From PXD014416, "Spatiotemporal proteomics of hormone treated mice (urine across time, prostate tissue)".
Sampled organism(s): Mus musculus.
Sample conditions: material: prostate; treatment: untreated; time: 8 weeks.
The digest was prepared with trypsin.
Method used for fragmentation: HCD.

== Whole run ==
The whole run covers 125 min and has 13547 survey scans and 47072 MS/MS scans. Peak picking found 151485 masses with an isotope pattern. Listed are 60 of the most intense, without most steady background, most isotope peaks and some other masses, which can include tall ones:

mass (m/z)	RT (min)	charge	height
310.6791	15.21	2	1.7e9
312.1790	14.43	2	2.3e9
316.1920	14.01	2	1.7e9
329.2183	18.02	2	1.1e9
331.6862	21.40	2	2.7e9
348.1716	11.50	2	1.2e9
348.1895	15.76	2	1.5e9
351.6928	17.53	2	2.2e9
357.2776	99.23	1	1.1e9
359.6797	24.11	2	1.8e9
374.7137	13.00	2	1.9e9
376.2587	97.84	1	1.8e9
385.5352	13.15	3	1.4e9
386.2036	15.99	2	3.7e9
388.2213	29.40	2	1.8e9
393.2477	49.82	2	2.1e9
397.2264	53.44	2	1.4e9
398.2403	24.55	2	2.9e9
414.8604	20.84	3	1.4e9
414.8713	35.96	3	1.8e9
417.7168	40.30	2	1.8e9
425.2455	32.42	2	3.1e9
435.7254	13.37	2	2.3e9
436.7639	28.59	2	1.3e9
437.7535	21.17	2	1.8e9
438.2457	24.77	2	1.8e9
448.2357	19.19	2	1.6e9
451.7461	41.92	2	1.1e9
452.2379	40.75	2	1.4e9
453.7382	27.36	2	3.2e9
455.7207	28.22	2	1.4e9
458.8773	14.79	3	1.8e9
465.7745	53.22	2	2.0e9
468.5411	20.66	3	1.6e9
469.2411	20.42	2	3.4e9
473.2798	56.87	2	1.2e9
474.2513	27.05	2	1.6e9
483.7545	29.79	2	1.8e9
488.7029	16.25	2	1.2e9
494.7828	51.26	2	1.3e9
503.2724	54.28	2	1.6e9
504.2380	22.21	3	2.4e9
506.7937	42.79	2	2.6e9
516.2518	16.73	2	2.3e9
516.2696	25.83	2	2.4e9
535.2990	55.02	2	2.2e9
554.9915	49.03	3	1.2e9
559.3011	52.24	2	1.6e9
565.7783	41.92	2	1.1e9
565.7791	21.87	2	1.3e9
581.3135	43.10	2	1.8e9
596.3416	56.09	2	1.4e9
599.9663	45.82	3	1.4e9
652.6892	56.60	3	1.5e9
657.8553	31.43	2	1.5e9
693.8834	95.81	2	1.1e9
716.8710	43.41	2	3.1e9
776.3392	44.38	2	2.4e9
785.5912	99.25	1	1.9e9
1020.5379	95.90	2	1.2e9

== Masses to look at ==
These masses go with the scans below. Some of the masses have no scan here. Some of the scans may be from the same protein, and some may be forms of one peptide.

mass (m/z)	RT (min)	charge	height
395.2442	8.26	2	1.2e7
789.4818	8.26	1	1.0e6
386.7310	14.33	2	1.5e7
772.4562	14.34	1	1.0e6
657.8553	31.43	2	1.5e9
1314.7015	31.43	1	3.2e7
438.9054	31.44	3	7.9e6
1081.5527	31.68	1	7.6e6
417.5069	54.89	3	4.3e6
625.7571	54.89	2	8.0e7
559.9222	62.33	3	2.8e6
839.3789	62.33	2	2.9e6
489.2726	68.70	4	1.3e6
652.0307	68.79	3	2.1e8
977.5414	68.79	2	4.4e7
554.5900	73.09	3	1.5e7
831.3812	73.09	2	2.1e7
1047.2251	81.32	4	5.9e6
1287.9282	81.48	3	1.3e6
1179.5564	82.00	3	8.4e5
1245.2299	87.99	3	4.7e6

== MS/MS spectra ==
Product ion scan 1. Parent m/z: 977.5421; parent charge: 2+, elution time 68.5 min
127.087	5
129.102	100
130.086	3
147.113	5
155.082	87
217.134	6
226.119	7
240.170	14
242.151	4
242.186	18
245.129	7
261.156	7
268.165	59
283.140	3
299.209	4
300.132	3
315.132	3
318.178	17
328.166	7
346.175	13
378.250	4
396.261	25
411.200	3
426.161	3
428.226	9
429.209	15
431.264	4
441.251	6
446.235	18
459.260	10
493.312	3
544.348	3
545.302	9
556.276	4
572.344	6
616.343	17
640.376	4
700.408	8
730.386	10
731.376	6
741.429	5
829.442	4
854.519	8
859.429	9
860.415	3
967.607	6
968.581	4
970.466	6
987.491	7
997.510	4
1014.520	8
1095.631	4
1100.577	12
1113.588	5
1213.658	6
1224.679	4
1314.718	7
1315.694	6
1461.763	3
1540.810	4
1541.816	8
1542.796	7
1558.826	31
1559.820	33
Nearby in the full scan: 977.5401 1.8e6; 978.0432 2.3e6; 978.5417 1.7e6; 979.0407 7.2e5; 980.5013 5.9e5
Fragment annotation: 147.113 -> y1; 261.156 -> y2; 318.178 -> y3; 446.235 -> y4; 545.302 -> y5; 616.343 -> y6; 730.386 -> y7; 859.429 -> y8; 987.491 -> y9; 1100.577 -> y10; 1213.658 -> y11; 1314.718 -> y12; 1461.763 -> y13; 731.376 -> y13²⁺; 1558.826 -> y14; 155.082 -> b2; 268.165 -> b3; 396.261 -> b4; 493.312 -> b5; 640.376 -> b6; 741.429 -> b7; 854.519 -> b8; 967.607 -> b9; 1224.679 -> b11; 129.102 -> y1-H2O; 130.086 -> y1-NH3; 428.226 -> y4-H2O; 429.209 -> y4-NH3; 970.466 -> y9-NH3; 1540.810 -> y14-H2O; 1541.816 -> y14-NH3; 378.250 -> b4-H2O; 127.087 -> a2; 240.170 -> a3; 217.134 -> int. PF-CO; 242.151 -> int. LQ; 242.186 -> int. LK; 245.129 -> int. PF; 299.209 -> int. GLK; 300.132 -> int. QGN; 315.132 -> int. ENA; 328.166 -> int. PFT-H2O; 346.175 -> int. PFT; 459.260 -> int. PFTI; 572.344 -> int. PFTIL; 700.408 -> int. PFTILQ; 1559.820 -> y14 iso1
Sequence: PGLKPFTILQENAVQGNK
Conf.: 0.99
Could also be: -
Protein: Mucin-2 (Fcgbpl1, E9PVG8)

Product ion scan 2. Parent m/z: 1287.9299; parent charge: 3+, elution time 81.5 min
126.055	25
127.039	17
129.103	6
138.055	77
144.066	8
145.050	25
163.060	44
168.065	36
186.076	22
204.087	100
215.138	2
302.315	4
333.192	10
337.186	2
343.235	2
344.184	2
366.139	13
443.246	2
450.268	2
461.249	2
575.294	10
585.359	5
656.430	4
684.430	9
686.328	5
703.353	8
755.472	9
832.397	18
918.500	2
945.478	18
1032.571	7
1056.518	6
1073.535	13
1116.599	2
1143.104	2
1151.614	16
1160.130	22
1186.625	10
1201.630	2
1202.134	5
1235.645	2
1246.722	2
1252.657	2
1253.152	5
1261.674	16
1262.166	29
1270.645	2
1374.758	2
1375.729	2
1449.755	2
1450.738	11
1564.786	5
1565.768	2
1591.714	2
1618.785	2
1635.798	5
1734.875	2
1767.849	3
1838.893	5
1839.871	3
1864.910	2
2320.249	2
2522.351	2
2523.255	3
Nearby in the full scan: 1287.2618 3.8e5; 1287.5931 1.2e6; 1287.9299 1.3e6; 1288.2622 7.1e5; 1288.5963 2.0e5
Fragment annotation: 333.192 -> y2; 461.249 -> y3; 575.294 -> y4; 703.353 -> y5; 832.397 -> y6; 945.478 -> y7; 1073.535 -> y8; 1186.625 -> y9; 1450.738 -> y11; 1564.786 -> y12; 1635.798 -> y13; 1734.875 -> y14; 343.235 -> b3; 585.359 -> b5; 684.430 -> b6; 755.472 -> b7; 1032.571 -> b9; 1246.722 -> b11; 1374.758 -> b12; 129.103 -> y1-H2O; 686.328 -> y5-NH3; 1056.518 -> y8-NH3; 1270.645 -> y10-NH3; 1618.785 -> y13-NH3; 1116.599 -> b10-NH3; 138.055 -> HexNAc fragment; 144.066 -> HexNAc fragment; 168.065 -> HexNAc-2H2O; 186.076 -> HexNAc-H2O; 204.087 -> HexNAc; 366.139 -> HexHexNAc; 1160.130 -> Y0²⁺; 1261.674 -> Y1²⁺; 2522.351 -> Y1; 215.138 -> int. IT; 344.184 -> int. TIE; 1262.166 -> Y1²⁺ iso1
Sequence: KITIEVAN(HexNAc2Hex7)YTLQLEQNQWK with an M+2 precursor
Conf.: 0.90
Could also be: -
Protein: Mucin-2 (Fcgbpl1, E9PVG8)

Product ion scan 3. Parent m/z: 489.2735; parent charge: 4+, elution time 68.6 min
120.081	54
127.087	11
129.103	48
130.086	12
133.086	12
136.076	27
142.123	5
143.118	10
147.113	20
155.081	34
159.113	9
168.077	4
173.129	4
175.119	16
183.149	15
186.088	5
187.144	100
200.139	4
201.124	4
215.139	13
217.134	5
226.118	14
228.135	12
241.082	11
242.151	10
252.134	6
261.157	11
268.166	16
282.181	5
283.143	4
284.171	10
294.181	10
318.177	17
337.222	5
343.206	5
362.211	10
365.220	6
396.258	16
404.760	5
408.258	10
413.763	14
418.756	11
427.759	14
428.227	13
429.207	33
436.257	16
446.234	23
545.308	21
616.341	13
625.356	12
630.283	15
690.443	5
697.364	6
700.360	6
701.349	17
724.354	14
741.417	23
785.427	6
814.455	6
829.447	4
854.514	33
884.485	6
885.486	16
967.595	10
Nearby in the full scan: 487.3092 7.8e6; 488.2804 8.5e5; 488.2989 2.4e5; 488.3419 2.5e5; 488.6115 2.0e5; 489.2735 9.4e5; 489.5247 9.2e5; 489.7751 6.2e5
The same neutral mass as scan 1, at another charge and at about the same time. The peaks in common include that scan's b8, b9, y1, y2, y3, y4, y5 and y6.
Fragment annotation: 147.113 -> y1; 261.157 -> y2; 318.177 -> y3; 446.234 -> y4; 545.308 -> y5; 616.341 -> y6; 155.081 -> b2; 268.166 -> b3; 396.258 -> b4; 741.417 -> b7; 854.514 -> b8; 427.759 -> b8²⁺; 967.595 -> b9; 129.103 -> y1-H2O; 130.086 -> y1-NH3; 428.227 -> y4-H2O; 429.207 -> y4-NH3; 362.211 -> b7-H2O²⁺; 418.756 -> b8-H2O²⁺; 127.087 -> a2; 186.088 -> int. NA; 187.144 -> int. TI-CO; 200.139 -> int. VQ-CO; 215.139 -> int. TI; 228.135 -> int. VQ; 242.151 -> int. LQ; 120.081 -> F immonium
Sequence: PGLKPFTILQENAVQGNK
Conf.: 0.99
Could also be: -
Protein: Mucin-2 (Fcgbpl1, E9PVG8)

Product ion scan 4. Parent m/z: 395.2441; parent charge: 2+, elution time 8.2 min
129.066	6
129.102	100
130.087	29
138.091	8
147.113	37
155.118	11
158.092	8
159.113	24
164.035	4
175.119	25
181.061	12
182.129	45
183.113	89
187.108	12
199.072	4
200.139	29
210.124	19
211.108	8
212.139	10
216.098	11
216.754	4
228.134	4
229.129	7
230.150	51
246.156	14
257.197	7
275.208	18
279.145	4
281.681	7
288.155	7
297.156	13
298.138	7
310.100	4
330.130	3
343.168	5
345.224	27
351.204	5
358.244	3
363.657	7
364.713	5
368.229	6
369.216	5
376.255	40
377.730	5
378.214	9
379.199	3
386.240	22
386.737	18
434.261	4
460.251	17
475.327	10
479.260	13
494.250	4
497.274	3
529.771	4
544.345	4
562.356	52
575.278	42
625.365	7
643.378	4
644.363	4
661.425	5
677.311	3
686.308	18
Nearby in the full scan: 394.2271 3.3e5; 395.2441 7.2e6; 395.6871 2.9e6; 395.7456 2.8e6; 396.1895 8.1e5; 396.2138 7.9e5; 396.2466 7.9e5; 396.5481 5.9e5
Fragment annotation: 147.113 -> y1; 275.208 -> y2; 376.255 -> y3; 475.327 -> y4; 562.356 -> y5; 281.681 -> y5²⁺; 661.425 -> y6; 228.134 -> b2; 643.378 -> b6; 129.102 -> y1-H2O; 130.087 -> y1-NH3; 257.197 -> y2-H2O; 358.244 -> y3-H2O; 544.345 -> y5-H2O; 210.124 -> b2-H2O; 211.108 -> b2-NH3; 297.156 -> b3-H2O; 298.138 -> b3-NH3; 497.274 -> b5-H2O; 625.365 -> b6-H2O; 200.139 -> a2; 386.240 -> p-H2O²⁺; 288.155 -> int. SVT
Sequence: QVSVTKK
Conf.: 0.99
Could also be: -
Protein: Mucin-2 (Fcgbpl1, E9PVG8)

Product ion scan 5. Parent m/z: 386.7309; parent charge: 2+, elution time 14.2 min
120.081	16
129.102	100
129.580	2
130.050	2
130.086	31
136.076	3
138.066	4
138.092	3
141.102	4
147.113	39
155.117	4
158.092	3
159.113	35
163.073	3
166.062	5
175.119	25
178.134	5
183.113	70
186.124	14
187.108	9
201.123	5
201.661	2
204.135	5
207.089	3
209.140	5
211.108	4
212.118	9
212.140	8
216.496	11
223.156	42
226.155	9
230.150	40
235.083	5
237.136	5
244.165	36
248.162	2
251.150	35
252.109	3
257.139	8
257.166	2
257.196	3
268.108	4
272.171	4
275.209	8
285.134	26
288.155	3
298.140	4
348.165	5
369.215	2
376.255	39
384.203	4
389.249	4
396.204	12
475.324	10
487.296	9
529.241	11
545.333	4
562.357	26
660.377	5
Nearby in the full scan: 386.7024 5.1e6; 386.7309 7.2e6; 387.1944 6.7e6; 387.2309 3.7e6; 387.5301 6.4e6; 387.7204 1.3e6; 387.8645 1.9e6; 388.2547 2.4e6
Relative to scan 4, the neutral mass is about 17.03 Da lighter. Recurring here: that scan's y1, y2, y3, y4 and y5. Shifted by that mass: scan 4's b2 to 211.108.
Fragment annotation: 147.113 -> y1; 275.209 -> y2; 376.255 -> y3; 475.324 -> y4; 562.357 -> y5; 211.108 -> b2; 298.140 -> b3; 129.102 -> y1-H2O; 130.086 -> y1-NH3; 257.196 -> y2-H2O; 545.333 -> y5-NH3; 183.113 -> a2; 288.155 -> int. SVT
Sequence: (pyro)-QVSVTKK
Conf.: 0.99
Could also be: -
Protein: Mucin-2 (Fcgbpl1, E9PVG8)

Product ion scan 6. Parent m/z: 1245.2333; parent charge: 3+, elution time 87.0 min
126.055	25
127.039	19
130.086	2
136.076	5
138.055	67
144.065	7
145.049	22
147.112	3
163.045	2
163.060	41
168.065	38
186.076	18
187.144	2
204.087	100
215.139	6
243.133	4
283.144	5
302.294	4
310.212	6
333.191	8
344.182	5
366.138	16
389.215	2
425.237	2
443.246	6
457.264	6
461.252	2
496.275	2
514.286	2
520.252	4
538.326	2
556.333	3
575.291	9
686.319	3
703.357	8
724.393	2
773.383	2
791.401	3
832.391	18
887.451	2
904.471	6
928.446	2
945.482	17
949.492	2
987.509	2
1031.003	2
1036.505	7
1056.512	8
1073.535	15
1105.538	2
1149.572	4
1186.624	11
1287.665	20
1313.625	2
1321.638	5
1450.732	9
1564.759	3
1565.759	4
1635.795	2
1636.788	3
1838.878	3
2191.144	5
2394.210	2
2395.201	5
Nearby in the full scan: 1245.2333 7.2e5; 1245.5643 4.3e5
Fragment annotation: 147.112 -> y1; 333.191 -> y2; 461.252 -> y3; 575.291 -> y4; 703.357 -> y5; 832.391 -> y6; 945.482 -> y7; 1073.535 -> y8; 1186.624 -> y9; 1287.665 -> y10; 1450.732 -> y11; 1564.759 -> y12; 1635.795 -> y13; 215.139 -> b2; 457.264 -> b4; 556.333 -> b5; 904.471 -> b8; 130.086 -> y1-NH3; 686.319 -> y5-NH3; 928.446 -> y7-NH3; 1056.512 -> y8-NH3; 1031.003 -> y17-NH3²⁺; 310.212 -> b3-H2O; 538.326 -> b5-H2O; 724.393 -> b7-NH3; 887.451 -> b8-NH3; 987.509 -> b9-H2O; 187.144 -> a2; 138.055 -> HexNAc fragment; 144.065 -> HexNAc fragment; 168.065 -> HexNAc-2H2O; 186.076 -> HexNAc-H2O; 204.087 -> HexNAc; 366.138 -> HexHexNAc; 2191.144 -> Y0; 2394.210 -> Y1; 243.133 -> int. IE; 344.182 -> int. TIE; 443.246 -> int. TIEV; 136.076 -> Y immonium; 1565.759 -> y12 iso1; 1636.788 -> y13 iso1; 2395.201 -> Y1 iso1
Sequence: ITIEVAN(HexNAc2Hex7)YTLQLEQNQWK with an M+2 precursor
Conf.: 0.90
Could also be: -
Protein: Mucin-2 (Fcgbpl1, E9PVG8)

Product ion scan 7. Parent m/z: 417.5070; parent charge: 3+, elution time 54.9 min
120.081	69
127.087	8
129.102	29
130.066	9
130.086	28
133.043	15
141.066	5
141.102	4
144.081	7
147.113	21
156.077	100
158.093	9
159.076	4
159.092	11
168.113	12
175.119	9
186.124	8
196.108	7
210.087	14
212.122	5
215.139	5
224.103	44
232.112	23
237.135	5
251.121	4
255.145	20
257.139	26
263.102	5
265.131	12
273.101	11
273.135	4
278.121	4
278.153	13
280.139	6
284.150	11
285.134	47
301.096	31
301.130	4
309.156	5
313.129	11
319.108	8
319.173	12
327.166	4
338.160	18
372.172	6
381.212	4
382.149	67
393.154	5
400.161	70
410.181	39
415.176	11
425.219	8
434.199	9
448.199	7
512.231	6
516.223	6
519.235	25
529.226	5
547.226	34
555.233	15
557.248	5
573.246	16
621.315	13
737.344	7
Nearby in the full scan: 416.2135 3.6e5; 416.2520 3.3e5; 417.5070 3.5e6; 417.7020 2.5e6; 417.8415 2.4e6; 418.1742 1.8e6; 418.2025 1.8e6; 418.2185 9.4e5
Fragment annotation: 156.077 -> y1; 255.145 -> y2; 415.176 -> y3; 516.223 -> y4; 573.246 -> y5; 285.134 -> b2; 400.161 -> b3; 547.226 -> b4; 237.135 -> y2-H2O; 555.233 -> y5-H2O; 278.121 -> y5-H2O²⁺; 382.149 -> b3-H2O; 257.139 -> a2; 519.235 -> a4; 141.066 -> int. GT-H2O; 159.076 -> int. GT; 263.102 -> int. FD; 301.096 -> int. GTC(cam)-H2O; 319.108 -> int. GTC(cam); 120.081 -> F immonium; 133.043 -> C(cam) immonium
Sequence: HFDFMGTC(cam)VH
Conf.: 0.99
Could also be: -
Protein: Mucin-2 (Fcgbpl1, E9PVG8)

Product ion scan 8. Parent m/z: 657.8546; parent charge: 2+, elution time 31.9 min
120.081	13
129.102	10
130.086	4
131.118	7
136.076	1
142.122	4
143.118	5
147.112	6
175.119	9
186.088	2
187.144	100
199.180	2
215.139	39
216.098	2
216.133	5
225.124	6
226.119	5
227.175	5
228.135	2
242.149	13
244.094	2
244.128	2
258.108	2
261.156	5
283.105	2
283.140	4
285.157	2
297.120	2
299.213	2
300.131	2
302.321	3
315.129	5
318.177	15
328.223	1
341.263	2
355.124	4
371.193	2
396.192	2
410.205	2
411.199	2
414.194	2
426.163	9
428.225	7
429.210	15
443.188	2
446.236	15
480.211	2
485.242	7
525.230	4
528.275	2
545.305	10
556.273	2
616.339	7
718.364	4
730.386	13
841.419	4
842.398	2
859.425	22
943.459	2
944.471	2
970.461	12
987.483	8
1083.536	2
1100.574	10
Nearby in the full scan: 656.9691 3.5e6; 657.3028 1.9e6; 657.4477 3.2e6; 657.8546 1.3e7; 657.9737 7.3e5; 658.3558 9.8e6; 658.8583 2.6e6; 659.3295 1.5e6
Relative to scan 3, the neutral mass is about 639.37 Da lighter. Recurring here: scan 3's y1, y2, y3, y4, y5 and y6. Shifted by that mass: scan 3's b8 to 215.139 (b2 here), b9 to 328.223 (b3 here).
Fragment annotation: 147.112 -> y1; 261.156 -> y2; 318.177 -> y3; 446.236 -> y4; 545.305 -> y5; 616.339 -> y6; 730.386 -> y7; 859.425 -> y8; 987.483 -> y9; 1100.574 -> y10; 215.139 -> b2; 328.223 -> b3; 129.102 -> y1-H2O; 130.086 -> y1-NH3; 244.128 -> y2-NH3; 428.225 -> y4-H2O; 429.210 -> y4-NH3; 528.275 -> y5-NH3; 841.419 -> y8-H2O; 842.398 -> y8-NH3; 970.461 -> y9-NH3; 485.242 -> y9-H2O²⁺; 1083.536 -> y10-NH3; 187.144 -> a2; 186.088 -> int. NA; 199.180 -> int. IL-CO; 216.098 -> int. EN-CO; 227.175 -> int. IL; 228.135 -> int. VQ; 242.149 -> int. LQ; 244.094 -> int. EN; 258.108 -> int. QE; 285.157 -> int. NAV; 297.120 -> int. ENA-H2O; 300.131 -> int. QGN; 315.129 -> int. ENA; 371.193 -> int. LQE; 443.188 -> int. QENA
Sequence: TILQENAVQGNK
Conf.: 0.99
Could also be: -
Protein: Mucin-2 (Fcgbpl1, E9PVG8)

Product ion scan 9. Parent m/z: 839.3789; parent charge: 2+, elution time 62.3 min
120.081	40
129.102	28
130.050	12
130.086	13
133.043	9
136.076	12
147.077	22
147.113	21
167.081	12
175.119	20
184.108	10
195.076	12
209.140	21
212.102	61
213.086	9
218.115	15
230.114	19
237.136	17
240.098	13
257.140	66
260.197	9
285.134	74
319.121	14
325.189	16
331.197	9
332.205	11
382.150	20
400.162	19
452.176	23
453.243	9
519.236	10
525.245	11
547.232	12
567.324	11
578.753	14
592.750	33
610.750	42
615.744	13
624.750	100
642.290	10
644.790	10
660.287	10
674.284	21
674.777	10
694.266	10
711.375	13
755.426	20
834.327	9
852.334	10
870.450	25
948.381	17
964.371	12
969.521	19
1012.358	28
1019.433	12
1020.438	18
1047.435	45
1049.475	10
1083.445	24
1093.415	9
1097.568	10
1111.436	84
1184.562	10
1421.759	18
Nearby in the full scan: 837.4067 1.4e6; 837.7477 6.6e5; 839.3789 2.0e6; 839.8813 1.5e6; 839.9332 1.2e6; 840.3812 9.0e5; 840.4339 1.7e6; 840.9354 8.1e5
Relative to scan 7, this peptide measures about 427.24 Da heavier. Shared peaks include scan 7's b2, b3 and b4.
Fragment annotation: 147.077 -> y1; 218.115 -> y2; 331.197 -> y3; 567.324 -> y5; 285.134 -> b2; 400.162 -> b3; 547.232 -> b4; 694.266 -> b5; 852.334 -> b7; 1012.358 -> b8; 1111.436 -> b9; 624.750 -> b10²⁺; 674.284 -> b11²⁺; 130.050 -> y1-NH3; 382.150 -> b3-H2O; 834.327 -> b7-H2O; 1047.435 -> b9-CH4SO; 1093.415 -> b9-H2O; 615.744 -> b10-H2O²⁺; 257.140 -> a2; 519.236 -> a4; 1083.445 -> a9; 209.140 -> int. VH-CO; 237.136 -> int. VH; 120.081 -> F immonium; 133.043 -> C(cam) immonium
Sequence: HFDFM(ox)GTC(cam)VHVLAQ
Conf.: 0.99
Could also be: -
Protein: Mucin-2 (Fcgbpl1, E9PVG8)

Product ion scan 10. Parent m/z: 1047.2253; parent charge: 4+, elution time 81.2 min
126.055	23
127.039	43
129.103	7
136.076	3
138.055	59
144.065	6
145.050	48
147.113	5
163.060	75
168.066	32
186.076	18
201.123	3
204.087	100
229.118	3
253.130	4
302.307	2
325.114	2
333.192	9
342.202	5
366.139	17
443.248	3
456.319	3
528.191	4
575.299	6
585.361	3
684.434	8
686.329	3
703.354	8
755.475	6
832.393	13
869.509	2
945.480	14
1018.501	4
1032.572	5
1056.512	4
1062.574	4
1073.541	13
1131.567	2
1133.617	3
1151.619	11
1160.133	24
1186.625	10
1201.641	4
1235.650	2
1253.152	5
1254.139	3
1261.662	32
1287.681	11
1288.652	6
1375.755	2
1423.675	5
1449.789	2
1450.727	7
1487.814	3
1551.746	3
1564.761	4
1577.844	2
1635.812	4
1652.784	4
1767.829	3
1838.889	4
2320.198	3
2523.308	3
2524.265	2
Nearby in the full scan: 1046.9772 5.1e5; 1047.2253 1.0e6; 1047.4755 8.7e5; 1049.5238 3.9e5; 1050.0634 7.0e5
Fragment annotation: 147.113 -> y1; 333.192 -> y2; 575.299 -> y4; 703.354 -> y5; 832.393 -> y6; 945.480 -> y7; 1073.541 -> y8; 1186.625 -> y9; 1287.681 -> y10; 1450.727 -> y11; 1564.761 -> y12; 1635.812 -> y13; 456.319 -> b4; 585.361 -> b5; 684.434 -> b6; 755.475 -> b7; 869.509 -> b8; 1032.572 -> b9; 1133.617 -> b10; 129.103 -> y1-H2O; 686.329 -> y5-NH3; 1056.512 -> y8-NH3; 138.055 -> HexNAc fragment; 144.065 -> HexNAc fragment; 168.066 -> HexNAc-2H2O; 186.076 -> HexNAc-H2O; 204.087 -> HexNAc; 366.139 -> HexHexNAc; 528.191 -> Hex2HexNAc; 1160.133 -> Y0²⁺; 1261.662 -> Y1²⁺; 201.123 -> int. EV-CO; 229.118 -> int. EV; 342.202 -> int. IEV; 443.248 -> int. TIEV; 136.076 -> Y immonium
Sequence: KITIEVAN(HexNAc2Hex9)YTLQLEQNQWK with an M+2 precursor
Conf.: 0.90
Could also be: -
Protein: Mucin-2 (Fcgbpl1, E9PVG8)

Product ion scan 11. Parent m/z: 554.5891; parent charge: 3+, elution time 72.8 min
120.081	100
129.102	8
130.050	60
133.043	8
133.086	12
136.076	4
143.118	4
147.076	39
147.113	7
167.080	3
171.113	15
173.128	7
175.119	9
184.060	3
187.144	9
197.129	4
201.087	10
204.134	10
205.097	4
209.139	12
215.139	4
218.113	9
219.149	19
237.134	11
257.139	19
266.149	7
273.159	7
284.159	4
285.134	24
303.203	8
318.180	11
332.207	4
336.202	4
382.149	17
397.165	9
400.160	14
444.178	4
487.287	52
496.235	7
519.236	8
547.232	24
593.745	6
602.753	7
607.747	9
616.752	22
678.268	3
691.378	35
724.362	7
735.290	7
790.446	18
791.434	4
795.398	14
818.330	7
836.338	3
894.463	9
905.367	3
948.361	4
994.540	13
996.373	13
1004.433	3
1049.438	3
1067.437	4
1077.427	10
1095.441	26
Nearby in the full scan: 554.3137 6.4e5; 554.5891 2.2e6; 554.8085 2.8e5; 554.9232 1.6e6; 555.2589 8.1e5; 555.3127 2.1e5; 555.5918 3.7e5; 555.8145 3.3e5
Against scan 9, this peptide measures about 16.00 Da lighter. The peaks in common include that scan's b2, b3, b4, y1 and y2. Shifted by that mass, divided by the ion's charge: scan 9's b5 to 678.268, b7 to 836.338, b8 to 996.373, b9 to 1095.441, b10²⁺ to 616.752.
Fragment annotation: 147.076 -> y1; 218.113 -> y2; 285.134 -> b2; 400.160 -> b3; 547.232 -> b4; 678.268 -> b5; 735.290 -> b6; 836.338 -> b7; 996.373 -> b8; 1095.441 -> b9; 616.752 -> b10²⁺; 130.050 -> y1-NH3; 201.087 -> y2-NH3; 382.149 -> b3-H2O; 818.330 -> b7-H2O; 1077.427 -> b9-H2O; 607.747 -> b10-H2O²⁺; 257.139 -> a2; 519.236 -> a4; 1067.437 -> a9; 209.139 -> int. VH-CO; 237.134 -> int. VH; 336.202 -> int. VHV; 397.165 -> int. C(cam)VH; 496.235 -> int. C(cam)VHV; 120.081 -> F immonium; 133.043 -> C(cam) immonium
Sequence: HFDFMGTC(cam)VHVLAQ
Conf.: 0.99
Could also be: -
Protein: Mucin-2 (Fcgbpl1, E9PVG8)

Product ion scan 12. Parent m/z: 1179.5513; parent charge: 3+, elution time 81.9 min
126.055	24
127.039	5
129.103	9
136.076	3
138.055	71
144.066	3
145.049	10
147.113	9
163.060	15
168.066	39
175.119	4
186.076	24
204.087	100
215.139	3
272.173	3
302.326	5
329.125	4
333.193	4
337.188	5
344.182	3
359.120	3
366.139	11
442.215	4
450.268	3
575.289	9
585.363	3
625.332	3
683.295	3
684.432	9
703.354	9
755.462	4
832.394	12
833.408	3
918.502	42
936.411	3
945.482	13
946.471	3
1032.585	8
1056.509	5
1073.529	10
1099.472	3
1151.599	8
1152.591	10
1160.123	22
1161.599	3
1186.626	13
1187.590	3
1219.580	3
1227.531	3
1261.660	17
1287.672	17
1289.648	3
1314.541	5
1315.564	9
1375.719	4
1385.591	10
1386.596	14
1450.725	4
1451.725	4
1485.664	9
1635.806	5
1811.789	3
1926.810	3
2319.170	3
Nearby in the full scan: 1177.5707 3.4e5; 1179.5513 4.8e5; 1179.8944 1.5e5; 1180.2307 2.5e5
Fragment annotation: 147.113 -> y1; 333.193 -> y2; 575.289 -> y4; 703.354 -> y5; 832.394 -> y6; 945.482 -> y7; 1073.529 -> y8; 1186.626 -> y9; 1287.672 -> y10; 1450.725 -> y11; 1635.806 -> y13; 585.363 -> b5; 684.432 -> b6; 755.462 -> b7; 1032.585 -> b9; 129.103 -> y1-H2O; 1056.509 -> y8-NH3; 138.055 -> HexNAc fragment; 144.066 -> HexNAc fragment; 168.066 -> HexNAc-2H2O; 186.076 -> HexNAc-H2O; 204.087 -> HexNAc; 366.139 -> HexHexNAc; 1160.123 -> Y0²⁺; 1261.660 -> Y1²⁺; 215.139 -> int. IT; 344.182 -> int. TIE; 136.076 -> Y immonium; 1451.725 -> y11 iso1
Sequence: KITIEVAN(HexNAc2Hex5)YTLQLEQNQWK with an M+1 precursor
Conf.: 0.90
Could also be: -
Protein: Mucin-2 (Fcgbpl1, E9PVG8)

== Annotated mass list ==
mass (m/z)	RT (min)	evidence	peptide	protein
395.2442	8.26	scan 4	QVSVTKK	Fcgbpl1
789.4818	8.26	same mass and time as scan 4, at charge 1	QVSVTKK	Fcgbpl1
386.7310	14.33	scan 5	(pyro)-QVSVTKK	Fcgbpl1
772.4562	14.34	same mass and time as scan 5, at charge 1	(pyro)-QVSVTKK	Fcgbpl1
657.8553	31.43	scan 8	TILQENAVQGNK	Fcgbpl1
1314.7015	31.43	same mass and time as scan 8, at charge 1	TILQENAVQGNK	Fcgbpl1
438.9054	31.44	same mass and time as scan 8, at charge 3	TILQENAVQGNK	Fcgbpl1
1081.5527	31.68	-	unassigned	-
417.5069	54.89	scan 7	HFDFMGTC(cam)VH	Fcgbpl1
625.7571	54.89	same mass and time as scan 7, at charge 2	HFDFMGTC(cam)VH	Fcgbpl1
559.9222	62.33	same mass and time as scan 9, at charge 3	HFDFM(ox)GTC(cam)VHVLAQ	Fcgbpl1
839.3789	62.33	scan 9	HFDFM(ox)GTC(cam)VHVLAQ	Fcgbpl1
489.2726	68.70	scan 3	PGLKPFTILQENAVQGNK	Fcgbpl1
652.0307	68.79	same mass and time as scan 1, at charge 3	PGLKPFTILQENAVQGNK	Fcgbpl1
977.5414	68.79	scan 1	PGLKPFTILQENAVQGNK	Fcgbpl1
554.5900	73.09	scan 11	HFDFMGTC(cam)VHVLAQ	Fcgbpl1
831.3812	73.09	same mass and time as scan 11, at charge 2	HFDFMGTC(cam)VHVLAQ	Fcgbpl1
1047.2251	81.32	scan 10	KITIEVAN(HexNAc2Hex9)YTLQLEQNQWK with an M+2 precursor	Fcgbpl1
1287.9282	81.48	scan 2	KITIEVAN(HexNAc2Hex7)YTLQLEQNQWK with an M+2 precursor	Fcgbpl1
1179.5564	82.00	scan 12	KITIEVAN(HexNAc2Hex5)YTLQLEQNQWK with an M+1 precursor	Fcgbpl1
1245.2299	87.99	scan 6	ITIEVAN(HexNAc2Hex7)YTLQLEQNQWK with an M+2 precursor	Fcgbpl1

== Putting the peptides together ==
- Scans 1, 2, 3, 4, 5, 6, 7, 8, 9, 10, 11 and 12: 7 peptides of Mucin-2 (Fcgbpl1, E9PVG8). These scans cover residues 849-862 and 868-910 of its 2581 residues.